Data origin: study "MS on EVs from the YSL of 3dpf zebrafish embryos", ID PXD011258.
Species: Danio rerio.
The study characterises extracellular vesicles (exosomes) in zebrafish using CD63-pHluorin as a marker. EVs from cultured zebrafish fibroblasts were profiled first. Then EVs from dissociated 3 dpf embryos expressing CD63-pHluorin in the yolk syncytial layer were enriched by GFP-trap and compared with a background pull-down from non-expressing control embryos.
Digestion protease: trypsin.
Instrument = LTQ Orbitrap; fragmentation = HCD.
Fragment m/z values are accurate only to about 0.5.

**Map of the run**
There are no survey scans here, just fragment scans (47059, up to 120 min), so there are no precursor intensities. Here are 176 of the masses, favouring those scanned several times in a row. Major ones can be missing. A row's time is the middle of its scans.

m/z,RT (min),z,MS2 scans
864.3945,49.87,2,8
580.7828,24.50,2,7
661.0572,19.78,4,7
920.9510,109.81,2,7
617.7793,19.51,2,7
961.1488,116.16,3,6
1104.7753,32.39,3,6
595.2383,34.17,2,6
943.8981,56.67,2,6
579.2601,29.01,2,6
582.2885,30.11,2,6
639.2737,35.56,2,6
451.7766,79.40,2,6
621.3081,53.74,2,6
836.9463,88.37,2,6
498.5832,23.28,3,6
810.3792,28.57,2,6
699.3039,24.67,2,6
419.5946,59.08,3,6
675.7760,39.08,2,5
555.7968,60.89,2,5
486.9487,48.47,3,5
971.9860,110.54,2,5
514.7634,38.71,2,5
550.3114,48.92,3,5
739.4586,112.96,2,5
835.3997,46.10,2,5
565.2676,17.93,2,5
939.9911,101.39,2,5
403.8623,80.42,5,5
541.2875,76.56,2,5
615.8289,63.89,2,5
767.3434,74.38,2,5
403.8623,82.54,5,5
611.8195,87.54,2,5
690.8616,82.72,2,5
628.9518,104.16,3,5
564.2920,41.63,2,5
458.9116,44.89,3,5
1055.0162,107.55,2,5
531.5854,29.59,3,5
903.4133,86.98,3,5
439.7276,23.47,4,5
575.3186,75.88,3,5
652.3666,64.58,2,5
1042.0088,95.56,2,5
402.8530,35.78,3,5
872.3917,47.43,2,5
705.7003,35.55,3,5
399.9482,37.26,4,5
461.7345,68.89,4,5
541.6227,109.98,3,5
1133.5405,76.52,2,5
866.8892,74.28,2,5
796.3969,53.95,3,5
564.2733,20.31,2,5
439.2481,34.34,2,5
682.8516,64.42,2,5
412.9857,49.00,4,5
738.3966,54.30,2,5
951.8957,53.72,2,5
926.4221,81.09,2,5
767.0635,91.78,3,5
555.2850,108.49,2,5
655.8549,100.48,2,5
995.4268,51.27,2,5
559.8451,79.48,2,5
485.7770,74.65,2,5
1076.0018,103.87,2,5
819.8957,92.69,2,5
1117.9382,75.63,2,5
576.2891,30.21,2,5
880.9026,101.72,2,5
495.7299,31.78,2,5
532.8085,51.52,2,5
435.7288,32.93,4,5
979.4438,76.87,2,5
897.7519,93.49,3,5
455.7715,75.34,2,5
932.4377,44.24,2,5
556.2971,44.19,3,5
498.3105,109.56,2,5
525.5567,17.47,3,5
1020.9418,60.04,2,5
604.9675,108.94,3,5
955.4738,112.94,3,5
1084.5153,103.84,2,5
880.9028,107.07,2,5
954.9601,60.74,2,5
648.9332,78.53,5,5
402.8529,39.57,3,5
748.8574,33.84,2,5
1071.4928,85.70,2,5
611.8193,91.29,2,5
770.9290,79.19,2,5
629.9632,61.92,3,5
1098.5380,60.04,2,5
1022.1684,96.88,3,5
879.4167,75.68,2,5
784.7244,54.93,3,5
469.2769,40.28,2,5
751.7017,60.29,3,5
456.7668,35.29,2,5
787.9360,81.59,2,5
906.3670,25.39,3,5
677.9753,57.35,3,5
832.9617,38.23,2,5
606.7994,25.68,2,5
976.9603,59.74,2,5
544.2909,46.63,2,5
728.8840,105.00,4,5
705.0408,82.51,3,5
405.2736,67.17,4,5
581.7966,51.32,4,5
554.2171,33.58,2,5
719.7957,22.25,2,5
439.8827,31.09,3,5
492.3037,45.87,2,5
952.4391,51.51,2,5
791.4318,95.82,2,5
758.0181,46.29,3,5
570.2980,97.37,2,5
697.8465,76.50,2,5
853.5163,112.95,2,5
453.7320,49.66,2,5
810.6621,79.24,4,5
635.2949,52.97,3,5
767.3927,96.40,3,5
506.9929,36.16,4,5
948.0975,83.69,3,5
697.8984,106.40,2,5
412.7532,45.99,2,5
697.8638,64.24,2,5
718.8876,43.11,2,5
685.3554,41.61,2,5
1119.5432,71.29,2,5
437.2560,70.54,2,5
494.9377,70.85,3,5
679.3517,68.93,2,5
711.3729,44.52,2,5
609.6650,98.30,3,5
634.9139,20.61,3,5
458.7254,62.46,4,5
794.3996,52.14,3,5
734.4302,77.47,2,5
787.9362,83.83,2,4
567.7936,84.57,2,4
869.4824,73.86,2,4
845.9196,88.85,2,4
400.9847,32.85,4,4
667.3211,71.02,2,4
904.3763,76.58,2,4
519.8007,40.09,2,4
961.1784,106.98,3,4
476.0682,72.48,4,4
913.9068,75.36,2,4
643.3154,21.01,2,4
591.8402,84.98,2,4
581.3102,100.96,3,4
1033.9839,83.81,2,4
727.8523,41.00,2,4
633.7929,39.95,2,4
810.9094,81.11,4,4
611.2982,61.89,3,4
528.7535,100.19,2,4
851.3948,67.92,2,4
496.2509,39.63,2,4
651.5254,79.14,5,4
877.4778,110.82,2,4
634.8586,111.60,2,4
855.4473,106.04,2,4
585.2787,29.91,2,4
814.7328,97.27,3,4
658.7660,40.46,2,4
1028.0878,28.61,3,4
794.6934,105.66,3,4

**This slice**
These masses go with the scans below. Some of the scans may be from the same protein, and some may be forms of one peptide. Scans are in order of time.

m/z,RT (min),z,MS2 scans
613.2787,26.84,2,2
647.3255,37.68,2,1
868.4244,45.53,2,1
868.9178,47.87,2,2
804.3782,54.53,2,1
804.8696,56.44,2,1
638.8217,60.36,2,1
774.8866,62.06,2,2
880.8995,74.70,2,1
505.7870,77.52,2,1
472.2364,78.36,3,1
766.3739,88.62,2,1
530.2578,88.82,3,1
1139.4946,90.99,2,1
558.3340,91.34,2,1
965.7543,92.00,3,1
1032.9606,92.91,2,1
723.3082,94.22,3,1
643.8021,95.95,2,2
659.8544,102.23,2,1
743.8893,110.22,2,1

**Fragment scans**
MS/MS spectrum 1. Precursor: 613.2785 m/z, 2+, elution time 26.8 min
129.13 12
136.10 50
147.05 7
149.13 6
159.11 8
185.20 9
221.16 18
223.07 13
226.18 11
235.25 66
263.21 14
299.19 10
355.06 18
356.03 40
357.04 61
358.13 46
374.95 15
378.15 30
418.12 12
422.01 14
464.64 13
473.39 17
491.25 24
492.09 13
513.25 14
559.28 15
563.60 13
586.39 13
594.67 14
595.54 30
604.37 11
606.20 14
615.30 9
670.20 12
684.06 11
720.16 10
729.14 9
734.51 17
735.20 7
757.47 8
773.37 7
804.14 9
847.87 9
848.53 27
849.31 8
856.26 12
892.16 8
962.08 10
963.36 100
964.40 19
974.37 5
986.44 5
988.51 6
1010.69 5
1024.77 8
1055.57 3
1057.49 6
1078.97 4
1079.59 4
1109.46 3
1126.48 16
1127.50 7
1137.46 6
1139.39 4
Interpretation: VYDNQDLC[Carbamidomethyl]AK
Confidence in the match: high, 99%
Protein: C-type mannose receptor 2 (mrc2, A0A286YBI9)
Fragment annotation: 147.05 is y1 | 491.25 is y4 | 606.20 is y5 | 734.51 is y6 | 963.36 is y8 | 1126.48 is y9 | 263.21 is b2 | 735.20 is b6 | 1079.59 is b9 | 129.13 is y1-H2O | 1109.46 is y9-NH3 | 235.25 is a2 | 378.15 is y3 or b3 | 473.39 is y4-H2O or y8-H2O++ | 848.53 is y7 or b7 | 604.37 is p-H2O++ | 136.10 is imm. Y | 964.40 is y8 iso1 | 1127.50 is y9 iso1

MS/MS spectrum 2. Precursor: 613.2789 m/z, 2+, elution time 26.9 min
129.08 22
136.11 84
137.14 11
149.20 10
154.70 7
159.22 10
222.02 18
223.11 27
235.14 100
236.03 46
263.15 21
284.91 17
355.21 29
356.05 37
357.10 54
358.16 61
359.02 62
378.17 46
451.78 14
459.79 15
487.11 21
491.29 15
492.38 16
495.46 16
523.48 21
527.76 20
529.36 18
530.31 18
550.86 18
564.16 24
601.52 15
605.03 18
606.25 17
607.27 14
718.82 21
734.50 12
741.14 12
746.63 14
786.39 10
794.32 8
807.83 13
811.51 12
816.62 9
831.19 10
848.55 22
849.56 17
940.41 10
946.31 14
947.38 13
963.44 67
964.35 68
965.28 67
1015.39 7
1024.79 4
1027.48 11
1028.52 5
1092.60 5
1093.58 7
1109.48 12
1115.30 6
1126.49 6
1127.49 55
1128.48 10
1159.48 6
Same precursor as scan 1 and at about the same time. Recurring here: that scan's b2, y4, y6, y8 and y9.
Interpretation: VYDNQDLC[Carbamidomethyl]AK
Confidence in the match: high, 99%
Protein: C-type mannose receptor 2 (mrc2, A0A286YBI9)
Fragment annotation: 491.29 is y4 | 734.50 is y6 | 963.44 is y8 | 1126.49 is y9 | 263.15 is b2 | 129.08 is y1-H2O | 1109.48 is y9-NH3 | 235.14 is a2 | 378.17 is y3 or b3 | 136.11 is imm. Y

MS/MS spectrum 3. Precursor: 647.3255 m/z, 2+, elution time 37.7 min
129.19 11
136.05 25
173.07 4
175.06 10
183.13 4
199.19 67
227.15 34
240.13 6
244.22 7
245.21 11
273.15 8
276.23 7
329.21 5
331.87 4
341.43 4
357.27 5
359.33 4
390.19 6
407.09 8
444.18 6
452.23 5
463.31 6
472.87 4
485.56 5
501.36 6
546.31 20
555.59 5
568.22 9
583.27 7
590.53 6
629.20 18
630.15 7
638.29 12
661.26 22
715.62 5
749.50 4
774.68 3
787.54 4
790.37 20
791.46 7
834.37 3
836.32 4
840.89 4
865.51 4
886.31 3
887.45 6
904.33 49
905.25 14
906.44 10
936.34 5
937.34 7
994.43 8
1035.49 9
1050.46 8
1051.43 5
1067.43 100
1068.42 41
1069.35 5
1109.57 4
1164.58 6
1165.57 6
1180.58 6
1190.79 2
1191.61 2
Interpretation: IIYNEDNGVTR
Confidence in the match: high, 99%
Protein: Ribosomal protein L4 (rpl4, Q7ZW95)
Fragment annotation: 175.06 is y1 | 276.23 is y2 | 546.31 is y5 | 661.26 is y6 | 790.37 is y7 | 904.33 is y8 | 1067.43 is y9 | 1180.58 is y10 | 227.15 is b2 | 390.19 is b3 | 357.27 is y3-H2O | 886.31 is y8-H2O | 887.45 is y8-NH3 | 1050.46 is y9-NH3 | 199.19 is a2 | 834.37 is a7 | 638.29 is p-H2O++ | 136.05 is imm. Y | 791.46 is y7 iso1 | 905.25 is y8 iso1 | 1051.43 is y9-NH3 iso1 | 1068.42 is y9 iso1

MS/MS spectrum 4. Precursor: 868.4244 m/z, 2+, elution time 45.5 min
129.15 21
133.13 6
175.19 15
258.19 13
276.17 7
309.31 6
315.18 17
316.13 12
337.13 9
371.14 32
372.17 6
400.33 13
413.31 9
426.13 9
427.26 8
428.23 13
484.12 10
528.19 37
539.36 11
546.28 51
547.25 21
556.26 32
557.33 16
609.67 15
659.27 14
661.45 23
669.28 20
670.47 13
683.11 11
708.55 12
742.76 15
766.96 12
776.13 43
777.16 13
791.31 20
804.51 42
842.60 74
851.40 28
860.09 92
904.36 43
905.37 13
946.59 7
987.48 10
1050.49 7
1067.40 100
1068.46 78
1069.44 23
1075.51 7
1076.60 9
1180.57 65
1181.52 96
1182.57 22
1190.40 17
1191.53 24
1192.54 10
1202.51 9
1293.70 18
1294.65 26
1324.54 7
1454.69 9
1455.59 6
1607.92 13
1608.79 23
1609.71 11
Against scan 3, this peptide measures about 442.20 Da heavier. Shared peaks include scan 3's y1, y2, y5, y6, y8, y9 and y10. Moved by the same mass: scan 3's b2 to 669.28 (b6 here).
Interpretation: KGPC[Carbamidomethyl]IIYNEDNGVTR
Confidence in the match: high, 99%
Protein: Ribosomal protein L4 (rpl4, Q7ZW95)
Fragment annotation: 175.19 is y1 | 276.17 is y2 | 546.28 is y5 | 661.45 is y6 | 904.36 is y8 | 1067.40 is y9 | 1180.57 is y10 | 1293.70 is y11 | 776.13 is y13++ | 1607.92 is y14 | 804.51 is y14++ | 556.26 is b5 | 669.28 is b6 | 946.59 is b8 | 1075.51 is b9 | 1190.40 is b10 | 258.19 is y2-H2O | 1050.49 is y9-NH3 | 766.96 is y13-H2O++ | 426.13 is b4-NH3 | 539.36 is b5-NH3 | 528.19 is a5 or y5-H2O | 547.25 is y5 iso1 | 557.33 is b5 iso1 | 905.37 is y8 iso1 | 1068.46 is y9 iso1

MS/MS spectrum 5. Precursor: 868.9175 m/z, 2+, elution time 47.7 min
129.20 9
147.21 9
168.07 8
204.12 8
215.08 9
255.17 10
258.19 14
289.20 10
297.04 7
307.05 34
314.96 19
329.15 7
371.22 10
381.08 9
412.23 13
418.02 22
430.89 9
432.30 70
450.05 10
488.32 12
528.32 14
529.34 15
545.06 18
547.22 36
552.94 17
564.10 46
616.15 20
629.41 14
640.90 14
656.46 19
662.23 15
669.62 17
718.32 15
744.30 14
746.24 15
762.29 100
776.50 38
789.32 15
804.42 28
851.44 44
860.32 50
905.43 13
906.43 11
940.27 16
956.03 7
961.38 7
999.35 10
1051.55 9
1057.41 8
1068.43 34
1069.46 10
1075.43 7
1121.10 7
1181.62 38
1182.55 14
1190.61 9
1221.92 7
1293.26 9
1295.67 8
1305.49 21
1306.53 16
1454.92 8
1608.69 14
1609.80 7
Against scan 4, this peptide measures about 0.99 Da heavier. Recurring here: that scan's b9, b10 and y13++.
Interpretation: KGPC[Carbamidomethyl]IIYNEDN[Deamidated]GVTR
Confidence in the match: high, 99%
Protein: Ribosomal protein L4 (rpl4, Q7ZW95)
Fragment annotation: 432.30 is y4 | 547.22 is y5 | 662.23 is y6 | 905.43 is y8 | 1068.43 is y9 | 1181.62 is y10 | 1454.92 is y12 | 776.50 is y13++ | 1608.69 is y14 | 1075.43 is b9 | 1190.61 is b10 | 1305.49 is b11 | 258.19 is y2-H2O | 168.07 is b2-H2O | 1057.41 is b9-H2O | 255.17 is a3 | 528.32 is a5 | 529.34 is y5-H2O or b9-H2O++ | 860.32 is p-H2O++ | 1069.46 is y9 iso1 | 1182.55 is y10 iso1 | 1306.53 is b11 iso1 | 1609.80 is y14 iso1

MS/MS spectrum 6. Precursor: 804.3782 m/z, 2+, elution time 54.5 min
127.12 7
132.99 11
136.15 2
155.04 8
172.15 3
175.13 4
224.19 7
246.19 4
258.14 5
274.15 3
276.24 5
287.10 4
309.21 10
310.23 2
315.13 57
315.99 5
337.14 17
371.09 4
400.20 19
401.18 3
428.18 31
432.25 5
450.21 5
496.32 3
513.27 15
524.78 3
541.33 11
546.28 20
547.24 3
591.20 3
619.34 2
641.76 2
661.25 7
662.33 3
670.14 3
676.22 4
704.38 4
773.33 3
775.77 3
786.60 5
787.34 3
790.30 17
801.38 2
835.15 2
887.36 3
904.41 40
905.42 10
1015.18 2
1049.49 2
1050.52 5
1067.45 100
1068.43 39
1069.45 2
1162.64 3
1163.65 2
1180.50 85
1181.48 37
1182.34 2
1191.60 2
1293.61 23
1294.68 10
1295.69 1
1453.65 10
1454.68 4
Against scan 4, this peptide measures about 128.09 Da lighter. The peaks in common include that scan's y2, y5, y6, y8, y9, y10, y11 and y13++. Moved by the same mass: that scan's b5 to 428.18 (b4 here), b6 to 541.33 (b5 here).
Interpretation: GPC[Carbamidomethyl]IIYNEDNGVTR
Confidence in the match: high, 99%
Protein: Ribosomal protein L4 (rpl4, Q7ZW95)
Fragment annotation: 175.13 is y1 | 276.24 is y2 | 432.25 is y4 | 546.28 is y5 | 661.25 is y6 | 790.30 is y7 | 904.41 is y8 | 1067.45 is y9 | 1180.50 is y10 | 1293.61 is y11 | 1453.65 is y12 | 775.77 is y13++ | 155.04 is b2 | 315.13 is b3 | 428.18 is b4 | 541.33 is b5 | 704.38 is b6 | 258.14 is y2-H2O | 773.33 is y7-NH3 | 887.36 is y8-NH3 | 1049.49 is y9-H2O | 1050.52 is y9-NH3 | 1162.64 is y10-H2O | 801.38 is b7-NH3 | 127.12 is a2 | 287.10 is a3 | 400.20 is a4 | 513.27 is a5 | 136.15 is imm. Y | 547.24 is y5 iso1 | 662.33 is y6 iso1 | 905.42 is y8 iso1 | 1068.43 is y9 iso1 | 1163.65 is y10-H2O iso1 | 1181.48 is y10 iso1 | 1294.68 is y11 iso1 | 1454.68 is y12 iso1

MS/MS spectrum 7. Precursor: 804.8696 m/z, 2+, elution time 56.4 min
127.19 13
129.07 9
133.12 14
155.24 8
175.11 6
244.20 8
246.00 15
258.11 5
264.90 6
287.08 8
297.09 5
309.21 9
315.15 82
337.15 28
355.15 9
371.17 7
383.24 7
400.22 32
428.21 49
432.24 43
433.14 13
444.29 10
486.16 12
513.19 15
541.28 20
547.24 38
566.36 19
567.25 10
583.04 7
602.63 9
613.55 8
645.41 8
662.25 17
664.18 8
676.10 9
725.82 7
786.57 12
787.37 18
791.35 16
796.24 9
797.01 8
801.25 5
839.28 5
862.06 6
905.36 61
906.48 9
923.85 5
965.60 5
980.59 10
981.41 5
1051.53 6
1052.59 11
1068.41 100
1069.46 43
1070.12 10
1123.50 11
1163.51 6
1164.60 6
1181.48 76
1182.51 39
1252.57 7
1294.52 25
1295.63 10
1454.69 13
Relative to scan 6, the neutral mass is about 0.98 Da heavier. Shared peaks include scan 6's b2, b3, b4, b5, y1 and y4.
Interpretation: GPC[Carbamidomethyl]IIYNEDN[Deamidated]GVTR
Confidence in the match: fairly high, 95%
Protein: Ribosomal protein L4 (rpl4, Q7ZW95)
Fragment annotation: 175.11 is y1 | 432.24 is y4 | 547.24 is y5 | 662.25 is y6 | 791.35 is y7 | 905.36 is y8 | 1068.41 is y9 | 1181.48 is y10 | 1294.52 is y11 | 1454.69 is y12 | 155.24 is b2 | 315.15 is b3 | 428.21 is b4 | 541.28 is b5 | 258.11 is y2-H2O | 444.29 is y8-H2O++ | 1051.53 is y9-NH3 | 1163.51 is y10-H2O | 1164.60 is y10-NH3 | 297.09 is b3-H2O | 801.25 is b7-NH3 | 127.19 is a2 | 287.08 is a3 | 400.22 is a4 | 513.19 is a5 | 433.14 is y4 iso1 | 906.48 is y8 iso1 | 1069.46 is y9 iso1 | 1182.51 is y10 iso1 | 1295.63 is y11 iso1

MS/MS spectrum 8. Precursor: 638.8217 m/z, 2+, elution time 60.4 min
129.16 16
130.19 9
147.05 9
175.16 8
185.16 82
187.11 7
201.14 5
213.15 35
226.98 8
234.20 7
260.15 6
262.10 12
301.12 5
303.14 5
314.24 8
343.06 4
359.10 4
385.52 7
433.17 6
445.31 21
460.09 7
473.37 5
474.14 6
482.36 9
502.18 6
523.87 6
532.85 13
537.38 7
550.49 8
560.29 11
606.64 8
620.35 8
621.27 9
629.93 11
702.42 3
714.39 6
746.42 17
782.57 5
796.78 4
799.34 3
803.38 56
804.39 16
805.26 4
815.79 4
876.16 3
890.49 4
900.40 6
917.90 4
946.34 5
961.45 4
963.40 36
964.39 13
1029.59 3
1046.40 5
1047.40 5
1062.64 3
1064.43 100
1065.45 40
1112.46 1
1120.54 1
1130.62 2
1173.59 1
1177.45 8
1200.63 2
Interpretation: VITC[Carbamidomethyl]GWDGQIK
Confidence in the match: high, 99%
Protein: Pre-mRNA-processing factor 17 (cdc40, Q5I0F8)
Fragment annotation: 147.05 is y1 | 260.15 is y2 | 445.31 is y4 | 560.29 is y5 | 746.42 is y6 | 803.38 is y7 | 963.40 is y8 | 482.36 is y8++ | 1064.43 is y9 | 532.85 is y9++ | 1177.45 is y10 | 213.15 is b2 | 314.24 is b3 | 474.14 is b4 | 1130.62 is b10 | 129.16 is y1-H2O | 946.34 is y8-NH3 | 1046.40 is y9-H2O | 1047.40 is y9-NH3 | 1112.46 is b10-H2O | 185.16 is a2 | 629.93 is p-H2O++ | 804.39 is y7 iso1 | 964.39 is y8 iso1 | 1065.45 is y9 iso1

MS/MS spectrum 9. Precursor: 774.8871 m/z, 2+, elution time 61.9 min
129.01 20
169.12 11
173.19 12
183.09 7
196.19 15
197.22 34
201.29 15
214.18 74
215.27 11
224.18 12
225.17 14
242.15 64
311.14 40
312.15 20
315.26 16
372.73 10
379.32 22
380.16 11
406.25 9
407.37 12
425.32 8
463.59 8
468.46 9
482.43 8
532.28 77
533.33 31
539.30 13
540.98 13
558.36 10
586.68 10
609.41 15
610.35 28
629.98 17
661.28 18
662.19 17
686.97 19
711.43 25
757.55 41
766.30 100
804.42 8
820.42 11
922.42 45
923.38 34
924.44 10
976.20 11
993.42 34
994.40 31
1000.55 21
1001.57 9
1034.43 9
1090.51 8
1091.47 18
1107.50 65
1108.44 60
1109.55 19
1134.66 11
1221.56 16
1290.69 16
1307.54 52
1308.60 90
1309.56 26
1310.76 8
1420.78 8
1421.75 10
Interpretation: QISINAFNEPNSSK
Confidence in the match: high, 99%
Protein: SWI/SNF-related matrix-associated actin-dependent regulator of chromatin subfamily A member 5 (smarca5, B8A552)
Fragment annotation: 532.28 is y5 | 661.28 is y6 | 922.42 is y8 | 993.42 is y9 | 1107.50 is y10 | 1307.54 is y12 | 1420.78 is y13 | 242.15 is b2 | 129.01 is y1-H2O | 379.32 is y7-H2O++ | 1090.51 is y10-NH3 | 224.18 is b2-H2O | 225.17 is b2-NH3 | 311.14 is b3-H2O | 425.32 is b4-NH3 | 539.30 is b5-NH3 | 609.41 is b6-H2O | 610.35 is b6-NH3 | 1000.55 is b9-NH3 | 214.18 is a2 | 766.30 is p-H2O++ | 533.33 is y5 iso1 | 923.38 is y8 iso1 | 1001.57 is b9-NH3 iso1

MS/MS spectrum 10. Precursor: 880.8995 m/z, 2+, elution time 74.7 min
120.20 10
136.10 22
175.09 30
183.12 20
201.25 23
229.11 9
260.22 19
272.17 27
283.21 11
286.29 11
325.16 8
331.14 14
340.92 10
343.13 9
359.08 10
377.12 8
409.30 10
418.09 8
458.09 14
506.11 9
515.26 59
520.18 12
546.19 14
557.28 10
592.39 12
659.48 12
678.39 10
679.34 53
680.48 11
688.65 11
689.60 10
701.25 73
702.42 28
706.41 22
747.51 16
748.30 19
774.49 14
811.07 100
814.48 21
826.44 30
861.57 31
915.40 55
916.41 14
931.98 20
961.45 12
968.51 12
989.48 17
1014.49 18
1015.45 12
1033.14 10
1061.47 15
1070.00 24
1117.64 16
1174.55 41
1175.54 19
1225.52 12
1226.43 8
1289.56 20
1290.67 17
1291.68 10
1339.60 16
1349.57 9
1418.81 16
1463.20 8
Interpretation: EVNEDC[Carbamidomethyl]VTIWGPEGR
Confidence in the match: high, 99%
Protein: C-type mannose receptor 2 (mrc2, A0A286YBI9)
Fragment annotation: 175.09 is y1 | 515.26 is y5 | 701.25 is y6 | 814.48 is y7 | 915.40 is y8 | 1014.49 is y9 | 1174.55 is y10 | 1289.56 is y11 | 229.11 is b2 | 343.13 is b3 | 325.16 is b3-H2O | 458.09 is y4 or y8++ | 702.42 is y6 iso1 | 916.41 is y8 iso1 | 1015.45 is y9 iso1 | 1175.54 is y10 iso1 | 1290.67 is y11 iso1

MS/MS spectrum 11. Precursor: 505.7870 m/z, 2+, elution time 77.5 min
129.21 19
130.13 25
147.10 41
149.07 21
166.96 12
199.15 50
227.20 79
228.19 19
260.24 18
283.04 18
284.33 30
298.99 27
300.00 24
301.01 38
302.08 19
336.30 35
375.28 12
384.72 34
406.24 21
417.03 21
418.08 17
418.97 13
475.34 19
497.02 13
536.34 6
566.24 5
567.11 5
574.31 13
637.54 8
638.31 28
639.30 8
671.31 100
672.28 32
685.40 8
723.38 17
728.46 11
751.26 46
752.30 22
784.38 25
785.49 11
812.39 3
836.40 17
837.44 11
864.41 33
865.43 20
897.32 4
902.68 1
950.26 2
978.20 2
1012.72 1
Interpretation: [Acetyl]-RFEYLLK
Confidence in the match: medium, 70%
Protein: SWI/SNF-related matrix-associated actin-dependent regulator of chromatin subfamily A member 5 (smarca5, B8A552), if the peptide is right
Fragment annotation: 147.10 is y1 | 260.24 is y2 | 536.34 is y4 | 812.39 is y6 | 199.15 is b1 | 475.34 is b3 | 638.31 is b4 | 751.26 is b5 | 864.41 is b6 | 130.13 is y1-NH3 | 723.38 is a5 | 497.02 is p-H2O++ | 639.30 is b4 iso1 | 752.30 is b5 iso1 | 865.43 is b6 iso1

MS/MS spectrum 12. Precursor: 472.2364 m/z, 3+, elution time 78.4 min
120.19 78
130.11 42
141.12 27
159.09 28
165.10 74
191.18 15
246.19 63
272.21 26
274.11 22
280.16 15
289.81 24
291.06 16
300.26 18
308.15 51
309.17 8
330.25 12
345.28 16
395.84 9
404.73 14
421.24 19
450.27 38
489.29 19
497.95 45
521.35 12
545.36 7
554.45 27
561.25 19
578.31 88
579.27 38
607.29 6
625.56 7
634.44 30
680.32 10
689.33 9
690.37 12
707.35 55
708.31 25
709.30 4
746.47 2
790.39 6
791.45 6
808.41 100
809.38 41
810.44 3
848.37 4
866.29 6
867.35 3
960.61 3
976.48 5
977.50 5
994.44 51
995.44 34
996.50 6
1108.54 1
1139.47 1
Interpretation: FC[Carbamidomethyl]IWTEGAFRK
Confidence in the match: high, 99%
Protein: Ribosomal protein L4 (rpl4, Q7ZW95)
Fragment annotation: 450.27 is y3 | 521.35 is y4 | 578.31 is y5 | 289.81 is y5++ | 707.35 is y6 | 808.41 is y7 | 404.73 is y7++ | 994.44 is y8 | 497.95 is y8++ | 554.45 is y9++ | 634.44 is y10++ | 308.15 is b2 | 421.24 is b3 | 607.29 is b4 | 130.11 is y1-NH3 | 561.25 is y5-NH3 | 689.33 is y6-H2O | 345.28 is y6-H2O++ | 790.39 is y7-H2O | 395.84 is y7-H2O++ | 976.48 is y8-H2O | 977.50 is y8-NH3 | 545.36 is y9-H2O++ | 291.06 is b2-NH3 | 280.16 is a2 | 680.32 is a5 | 690.37 is y6-NH3 or b5-H2O | 120.19 is imm. F | 159.09 is imm. W | 579.27 is y5 iso1 | 809.38 is y7 iso1 | 995.44 is y8 iso1

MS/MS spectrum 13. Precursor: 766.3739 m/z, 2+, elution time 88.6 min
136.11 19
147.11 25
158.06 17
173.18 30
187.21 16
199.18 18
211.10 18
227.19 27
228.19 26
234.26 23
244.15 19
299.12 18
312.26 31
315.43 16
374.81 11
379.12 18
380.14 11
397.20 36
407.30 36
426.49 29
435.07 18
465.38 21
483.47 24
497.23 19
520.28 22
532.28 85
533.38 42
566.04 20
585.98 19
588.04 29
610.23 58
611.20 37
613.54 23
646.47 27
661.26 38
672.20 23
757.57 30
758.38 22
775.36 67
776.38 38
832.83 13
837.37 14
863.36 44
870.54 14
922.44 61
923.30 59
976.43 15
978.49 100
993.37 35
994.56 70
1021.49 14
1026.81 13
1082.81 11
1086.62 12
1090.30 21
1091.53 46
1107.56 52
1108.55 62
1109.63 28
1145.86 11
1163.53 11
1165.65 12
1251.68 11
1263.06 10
Compared with scan 9, the neutral mass is about 17.03 Da lighter. The peaks in common include that scan's y5, y6, y8, y9 and y10.
Interpretation: [Gln->pyro-Glu]-QISINAFNEPNSSK
Confidence in the match: high, 99%
Protein: SWI/SNF-related matrix-associated actin-dependent regulator of chromatin subfamily A member 5 (smarca5, B8A552)
Fragment annotation: 147.11 is y1 | 234.26 is y2 | 435.07 is y4 | 532.28 is y5 | 661.26 is y6 | 775.36 is y7 | 922.44 is y8 | 993.37 is y9 | 497.23 is y9++ | 1107.56 is y10 | 312.26 is b3 | 610.23 is b6 | 976.43 is y9-NH3 | 407.30 is b4-H2O | 757.57 is p-H2O++ | 776.38 is y7 iso1

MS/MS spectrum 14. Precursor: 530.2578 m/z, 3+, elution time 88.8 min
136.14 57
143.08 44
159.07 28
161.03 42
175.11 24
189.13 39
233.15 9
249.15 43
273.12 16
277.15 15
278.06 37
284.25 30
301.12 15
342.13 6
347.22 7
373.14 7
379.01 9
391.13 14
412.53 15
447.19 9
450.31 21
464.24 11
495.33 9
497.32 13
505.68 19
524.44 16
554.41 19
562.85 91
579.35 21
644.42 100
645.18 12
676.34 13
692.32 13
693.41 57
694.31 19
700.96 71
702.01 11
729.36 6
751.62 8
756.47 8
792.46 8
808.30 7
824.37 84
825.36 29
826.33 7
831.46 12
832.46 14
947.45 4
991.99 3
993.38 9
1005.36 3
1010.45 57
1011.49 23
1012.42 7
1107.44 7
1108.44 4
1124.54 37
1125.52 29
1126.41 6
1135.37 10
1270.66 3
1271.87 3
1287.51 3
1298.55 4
Interpretation: STLYNWMNEFKR
Confidence in the match: high, 99%
Protein: SWI/SNF-related matrix-associated actin-dependent regulator of chromatin subfamily A member 5 (smarca5, B8A552)
Fragment annotation: 175.11 is y1 | 450.31 is y3 | 579.35 is y4 | 693.41 is y5 | 347.22 is y5++ | 824.37 is y6 | 412.53 is y6++ | 1124.54 is y8 | 562.85 is y8++ | 1287.51 is y9 | 644.42 is y9++ | 700.96 is y10++ | 751.62 is y11++ | 189.13 is b2 | 233.15 is b4++ | 676.34 is y5-NH3 | 1107.44 is y8-NH3 | 1270.66 is y9-NH3 | 284.25 is b3-H2O | 447.19 is b4-H2O | 161.03 is a2 | 505.68 is y7++ or b8++ | 692.32 is y10-NH3++ or y10-H2O++ | 1010.45 is b8 or y7 | 524.44 is p-H2O+++ | 136.14 is imm. Y | 159.07 is imm. W | 694.31 is y5 iso1 | 825.36 is y6 iso1 | 1108.44 is y8-NH3 iso1 | 1125.52 is y8 iso1

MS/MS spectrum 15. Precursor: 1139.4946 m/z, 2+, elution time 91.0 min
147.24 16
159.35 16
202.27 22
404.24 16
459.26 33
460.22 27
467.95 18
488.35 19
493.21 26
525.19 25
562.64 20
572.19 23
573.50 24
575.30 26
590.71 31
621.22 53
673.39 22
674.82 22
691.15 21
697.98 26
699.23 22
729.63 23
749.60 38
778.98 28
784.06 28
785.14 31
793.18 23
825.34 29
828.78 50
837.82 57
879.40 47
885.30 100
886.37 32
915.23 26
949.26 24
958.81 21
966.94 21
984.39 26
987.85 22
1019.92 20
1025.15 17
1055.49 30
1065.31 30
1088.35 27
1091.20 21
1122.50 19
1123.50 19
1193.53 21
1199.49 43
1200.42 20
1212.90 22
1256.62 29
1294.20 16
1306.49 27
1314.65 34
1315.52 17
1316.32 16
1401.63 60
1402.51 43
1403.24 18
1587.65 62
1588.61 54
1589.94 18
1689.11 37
Interpretation: NSDSWTWSDGSAVTYQNFGR
Confidence in the match: high, 99%
Protein: C-type mannose receptor 2 (mrc2, A0A286YBI9)
Fragment annotation: 493.21 is y4 | 621.22 is y5 | 885.30 is y7 | 984.39 is y8 | 1055.49 is y9 | 1199.49 is y11 | 1314.65 is y12 | 1401.63 is y13 | 1587.65 is y14 | 202.27 is b2 | 404.24 is b4 | 691.15 is b6 | 572.19 is b5-H2O | 673.39 is b6-H2O | 886.37 is y7 iso1 | 1200.42 is y11 iso1 | 1315.52 is y12 iso1 | 1402.51 is y13 iso1 | 1588.61 is y14 iso1

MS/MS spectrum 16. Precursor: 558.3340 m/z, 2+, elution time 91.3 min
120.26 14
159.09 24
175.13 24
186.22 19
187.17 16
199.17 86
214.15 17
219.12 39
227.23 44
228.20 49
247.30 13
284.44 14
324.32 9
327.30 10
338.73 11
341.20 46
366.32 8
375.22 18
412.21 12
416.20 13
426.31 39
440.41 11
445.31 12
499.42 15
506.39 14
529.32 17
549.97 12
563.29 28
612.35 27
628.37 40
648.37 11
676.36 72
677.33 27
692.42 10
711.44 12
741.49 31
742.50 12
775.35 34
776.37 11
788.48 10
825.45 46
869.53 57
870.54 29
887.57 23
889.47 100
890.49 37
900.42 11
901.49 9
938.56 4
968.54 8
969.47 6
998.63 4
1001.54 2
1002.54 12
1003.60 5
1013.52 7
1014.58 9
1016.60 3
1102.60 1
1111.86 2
Interpretation: LLNVLM[Oxidation]QLR
Confidence in the match: high, 99%
Protein: SWI/SNF-related matrix-associated actin-dependent regulator of chromatin subfamily A member 5 (smarca5, B8A552)
Fragment annotation: 175.13 is y1 | 416.20 is y3 | 563.29 is y4 | 676.36 is y5 | 338.73 is y5++ | 775.35 is y6 | 889.47 is y7 | 445.31 is y7++ | 1002.54 is y8 | 227.23 is b2 | 341.20 is b3 | 440.41 is b4 | 324.32 is b3-NH3 | 199.17 is a2 | 677.33 is y5 iso1 | 776.37 is y6 iso1 | 890.49 is y7 iso1 | 1003.60 is y8 iso1

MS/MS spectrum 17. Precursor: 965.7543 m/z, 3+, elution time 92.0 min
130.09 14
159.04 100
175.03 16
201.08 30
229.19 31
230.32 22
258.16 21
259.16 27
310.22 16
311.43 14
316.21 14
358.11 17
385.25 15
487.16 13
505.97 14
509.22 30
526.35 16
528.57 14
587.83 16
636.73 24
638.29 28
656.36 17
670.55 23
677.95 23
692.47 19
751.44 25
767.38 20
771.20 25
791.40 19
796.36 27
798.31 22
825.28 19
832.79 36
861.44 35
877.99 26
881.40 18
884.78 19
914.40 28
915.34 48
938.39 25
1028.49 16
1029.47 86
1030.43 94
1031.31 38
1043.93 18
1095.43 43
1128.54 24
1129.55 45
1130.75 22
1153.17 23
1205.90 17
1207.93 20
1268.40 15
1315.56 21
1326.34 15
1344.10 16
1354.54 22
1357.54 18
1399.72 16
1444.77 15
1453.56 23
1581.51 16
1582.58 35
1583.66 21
Interpretation: VEEEPESHEDTGLEWVDFEEAQYK
Confidence in the match: high, 99%
Protein: C-type mannose receptor 2 (mrc2, A0A286YBI9)
Fragment annotation: 310.22 is y2 | 509.22 is y4 | 638.29 is y5 | 767.38 is y6 | 914.40 is y7 | 1029.47 is y8 | 1128.54 is y9 | 915.34 is y15++ | 229.19 is b2 | 358.11 is b3 | 487.16 is b4 | 670.55 is b12++ | 1581.51 is b14 | 791.40 is b14++ | 884.78 is b15++ | 1129.55 is b19++ | 130.09 is y1-NH3 | 201.08 is a2 | 159.04 is imm. W

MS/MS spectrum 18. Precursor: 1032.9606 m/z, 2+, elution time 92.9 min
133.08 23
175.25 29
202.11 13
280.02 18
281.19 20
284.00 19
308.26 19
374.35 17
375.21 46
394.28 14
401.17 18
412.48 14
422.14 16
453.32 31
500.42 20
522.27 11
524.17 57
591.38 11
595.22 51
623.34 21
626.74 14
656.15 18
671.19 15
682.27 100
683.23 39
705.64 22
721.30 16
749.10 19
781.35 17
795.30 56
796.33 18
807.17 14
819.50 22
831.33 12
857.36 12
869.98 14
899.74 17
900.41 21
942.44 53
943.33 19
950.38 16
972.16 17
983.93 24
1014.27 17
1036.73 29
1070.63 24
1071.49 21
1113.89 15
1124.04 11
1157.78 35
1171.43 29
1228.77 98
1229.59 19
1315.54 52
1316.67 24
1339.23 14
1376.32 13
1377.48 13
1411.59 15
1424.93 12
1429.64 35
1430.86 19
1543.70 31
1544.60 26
Interpretation: DVC[Carbamidomethyl]FNNSGTQFLSAAYDR
Confidence in the match: high, 99%
Protein: Pre-mRNA-processing factor 17 (cdc40, Q5I0F8)
Fragment annotation: 175.25 is y1 | 453.32 is y3 | 524.17 is y4 | 595.22 is y5 | 682.27 is y6 | 795.30 is y7 | 942.44 is y8 | 1070.63 is y9 | 1171.43 is y10 | 1228.77 is y11 | 1315.54 is y12 | 1429.64 is y13 | 1543.70 is y14 | 375.21 is b3 | 522.27 is b4 | 1411.59 is y13-H2O | 683.23 is y6 iso1 | 796.33 is y7 iso1 | 943.33 is y8 iso1 | 1229.59 is y11 iso1 | 1316.67 is y12 iso1 | 1544.60 is y14 iso1

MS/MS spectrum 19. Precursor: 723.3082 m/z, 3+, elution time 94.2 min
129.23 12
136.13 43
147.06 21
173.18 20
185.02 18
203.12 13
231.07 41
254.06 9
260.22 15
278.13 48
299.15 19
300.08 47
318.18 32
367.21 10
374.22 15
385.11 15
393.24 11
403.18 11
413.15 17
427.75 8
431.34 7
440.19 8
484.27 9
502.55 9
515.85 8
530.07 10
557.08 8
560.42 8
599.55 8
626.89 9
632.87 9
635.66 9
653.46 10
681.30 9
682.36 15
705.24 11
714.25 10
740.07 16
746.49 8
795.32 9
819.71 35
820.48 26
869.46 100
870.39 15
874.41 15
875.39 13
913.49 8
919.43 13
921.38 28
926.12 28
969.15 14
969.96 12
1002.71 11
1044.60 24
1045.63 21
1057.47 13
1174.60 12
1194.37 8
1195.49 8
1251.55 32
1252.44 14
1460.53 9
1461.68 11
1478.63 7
Interpretation: DDSIVC[Carbamidomethyl]NIGHFDC[Carbamidomethyl]EIDMK
Confidence in the match: high, 99%
Protein: adenosylhomocysteinase (ahcy, Q803T5)
Fragment annotation: 147.06 is y1 | 278.13 is y2 | 393.24 is y3 | 795.32 is y6 | 1057.47 is y8 | 1194.37 is y9 | 1251.55 is y10 | 1478.63 is y12 | 740.07 is y12++ | 819.71 is y13++ | 869.46 is y14++ | 926.12 is y15++ | 231.07 is b2 | 431.34 is b4 | 300.08 is b3-H2O | 413.15 is b4-H2O | 203.12 is a2 | 318.18 is b3 or y5++ | 1252.44 is y10 iso1

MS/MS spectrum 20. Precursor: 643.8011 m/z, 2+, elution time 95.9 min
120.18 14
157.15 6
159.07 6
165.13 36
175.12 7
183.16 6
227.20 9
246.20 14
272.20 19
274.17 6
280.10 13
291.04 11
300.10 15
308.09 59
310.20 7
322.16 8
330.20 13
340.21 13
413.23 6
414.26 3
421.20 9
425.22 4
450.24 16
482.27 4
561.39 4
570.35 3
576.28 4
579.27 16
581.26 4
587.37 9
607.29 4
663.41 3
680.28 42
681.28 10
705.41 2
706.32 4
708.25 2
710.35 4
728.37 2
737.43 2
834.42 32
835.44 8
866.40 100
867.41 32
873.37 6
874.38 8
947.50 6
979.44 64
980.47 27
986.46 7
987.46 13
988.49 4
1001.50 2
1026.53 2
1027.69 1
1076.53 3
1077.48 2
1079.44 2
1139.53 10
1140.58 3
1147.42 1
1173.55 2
Relative to scan 12, the neutral mass is about 128.10 Da lighter. Shared peaks include scan 12's b2, b3 and b4. Moved by the same mass, divided by the ion's charge: scan 12's y3 to 322.16 (y2 here), y5 to 450.24 (y4 here), y7 to 680.28 (y6 here), y8 to 866.40 (y7 here), y10++ to 570.35 (y9++ here).
Interpretation: FC[Carbamidomethyl]IWTEGAFR
Confidence in the match: high, 99%
Protein: Ribosomal protein L4 (rpl4, Q7ZW95)
Fragment annotation: 175.12 is y1 | 322.16 is y2 | 450.24 is y4 | 680.28 is y6 | 866.40 is y7 | 979.44 is y8 | 1139.53 is y9 | 570.35 is y9++ | 308.09 is b2 | 421.20 is b3 | 607.29 is b4 | 708.25 is b5 | 157.15 is y1-H2O | 291.04 is b2-NH3 | 947.50 is b8-H2O | 280.10 is a2 | 579.27 is y5 or a4 | 159.07 is imm. W | 681.28 is y6 iso1 | 867.41 is y7 iso1 | 980.47 is y8 iso1 | 1140.58 is y9 iso1

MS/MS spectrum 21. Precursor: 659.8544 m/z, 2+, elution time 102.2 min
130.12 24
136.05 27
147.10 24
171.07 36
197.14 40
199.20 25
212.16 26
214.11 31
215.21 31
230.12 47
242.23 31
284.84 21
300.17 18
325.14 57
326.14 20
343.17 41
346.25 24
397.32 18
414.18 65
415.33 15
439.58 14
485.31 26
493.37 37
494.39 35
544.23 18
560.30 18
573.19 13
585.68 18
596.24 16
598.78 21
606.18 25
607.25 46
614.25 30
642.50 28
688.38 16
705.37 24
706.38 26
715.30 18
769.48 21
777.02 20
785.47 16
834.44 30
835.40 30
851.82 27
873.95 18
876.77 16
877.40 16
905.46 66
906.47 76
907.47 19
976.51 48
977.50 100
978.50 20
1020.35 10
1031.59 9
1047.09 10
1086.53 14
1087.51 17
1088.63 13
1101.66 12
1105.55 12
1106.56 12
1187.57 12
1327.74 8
Interpretation: [Acetyl]-ATQAAEVIFAQK
Confidence in the match: high, 99%
Protein: Ribosomal RNA processing protein 1 homolog A (rrp1, A0A8M9QJV2)
Fragment annotation: 147.10 is y1 | 346.25 is y3 | 493.37 is y4 | 705.37 is y6 | 834.44 is y7 | 905.46 is y8 | 976.51 is y9 | 343.17 is b3 | 414.18 is b4 | 485.31 is b5 | 614.25 is b6 | 130.12 is y1-NH3 | 688.38 is y6-NH3 | 1086.53 is y10-H2O | 197.14 is b2-H2O | 325.14 is b3-H2O | 596.24 is b6-H2O | 415.33 is b4 iso1

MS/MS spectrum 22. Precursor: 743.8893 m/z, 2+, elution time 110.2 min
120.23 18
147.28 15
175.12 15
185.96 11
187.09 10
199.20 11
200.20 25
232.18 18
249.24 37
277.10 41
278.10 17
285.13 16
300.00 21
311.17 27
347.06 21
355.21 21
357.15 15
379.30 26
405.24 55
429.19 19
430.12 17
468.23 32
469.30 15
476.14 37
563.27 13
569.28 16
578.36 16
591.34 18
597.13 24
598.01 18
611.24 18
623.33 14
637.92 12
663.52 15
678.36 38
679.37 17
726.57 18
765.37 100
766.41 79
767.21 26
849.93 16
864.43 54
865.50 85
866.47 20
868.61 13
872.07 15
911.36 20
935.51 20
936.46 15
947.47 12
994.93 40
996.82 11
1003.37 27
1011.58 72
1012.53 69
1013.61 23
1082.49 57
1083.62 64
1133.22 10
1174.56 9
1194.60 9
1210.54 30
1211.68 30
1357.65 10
Interpretation: FEQAFVSSLVFGR
Confidence in the match: high, 99%
Protein: C-type mannose receptor 2 (mrc2, A0A286YBI9)
Fragment annotation: 175.12 is y1 | 232.18 is y2 | 379.30 is y3 | 591.34 is y5 | 678.36 is y6 | 765.37 is y7 | 864.43 is y8 | 1011.58 is y9 | 1082.49 is y10 | 1210.54 is y11 | 277.10 is b2 | 405.24 is b3 | 476.14 is b4 | 623.33 is b5 | 249.24 is a2 | 679.37 is y6 iso1

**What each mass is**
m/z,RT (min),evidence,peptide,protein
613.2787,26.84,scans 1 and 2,VYDNQDLC[Carbamidomethyl]AK,mrc2
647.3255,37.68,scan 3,IIYNEDNGVTR,rpl4
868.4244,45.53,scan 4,KGPC[Carbamidomethyl]IIYNEDNGVTR,rpl4
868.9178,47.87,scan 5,KGPC[Carbamidomethyl]IIYNEDN[Deamidated]GVTR,rpl4
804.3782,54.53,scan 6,GPC[Carbamidomethyl]IIYNEDNGVTR,rpl4
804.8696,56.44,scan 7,GPC[Carbamidomethyl]IIYNEDN[Deamidated]GVTR,rpl4
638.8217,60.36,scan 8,VITC[Carbamidomethyl]GWDGQIK,cdc40
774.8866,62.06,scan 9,QISINAFNEPNSSK,smarca5
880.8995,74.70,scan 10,EVNEDC[Carbamidomethyl]VTIWGPEGR,mrc2
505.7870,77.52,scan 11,[Acetyl]-RFEYLLK (uncertain),"smarca5, if the peptide is right"
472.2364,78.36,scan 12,FC[Carbamidomethyl]IWTEGAFRK,rpl4
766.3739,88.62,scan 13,[Gln->pyro-Glu]-QISINAFNEPNSSK,smarca5
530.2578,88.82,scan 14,STLYNWMNEFKR,smarca5
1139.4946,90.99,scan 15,NSDSWTWSDGSAVTYQNFGR,mrc2
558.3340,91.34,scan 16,LLNVLM[Oxidation]QLR,smarca5
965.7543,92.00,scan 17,VEEEPESHEDTGLEWVDFEEAQYK,mrc2
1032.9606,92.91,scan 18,DVC[Carbamidomethyl]FNNSGTQFLSAAYDR,cdc40
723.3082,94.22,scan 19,DDSIVC[Carbamidomethyl]NIGHFDC[Carbamidomethyl]EIDMK,ahcy
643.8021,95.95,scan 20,FC[Carbamidomethyl]IWTEGAFR,rpl4
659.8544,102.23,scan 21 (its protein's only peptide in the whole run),[Acetyl]-ATQAAEVIFAQK,rrp1 (rests on one peptide)
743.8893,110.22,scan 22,FEQAFVSSLVFGR,mrc2

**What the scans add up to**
- Scans 1, 2, 10, 15, 17 and 22: 5 peptides of C-type mannose receptor 2 (mrc2, A0A286YBI9). These scans cover residues 166-175, 482-496, 568-580, 755-774 and 812-835 of its 1473 residues.
- Scans 3, 4, 5, 6, 7, 12 and 20: 5 peptides of Ribosomal protein L4 (rpl4, Q7ZW95). These scans cover residues 205-219 and 249-259 of its 375 residues.
- Scans 8 and 18: 2 peptides of Pre-mRNA-processing factor 17 (cdc40, Q5I0F8). These scans cover residues 336-353 and 565-575 of its 578 residues.
- Scans 9, 13, 14 and 16: 3 peptides of SWI/SNF-related matrix-associated actin-dependent regulator of chromatin subfamily A member 5 (smarca5, B8A552). These scans cover residues 222-233, 429-437 and 522-535 of its 1035 residues. Scan 11 may belong here too.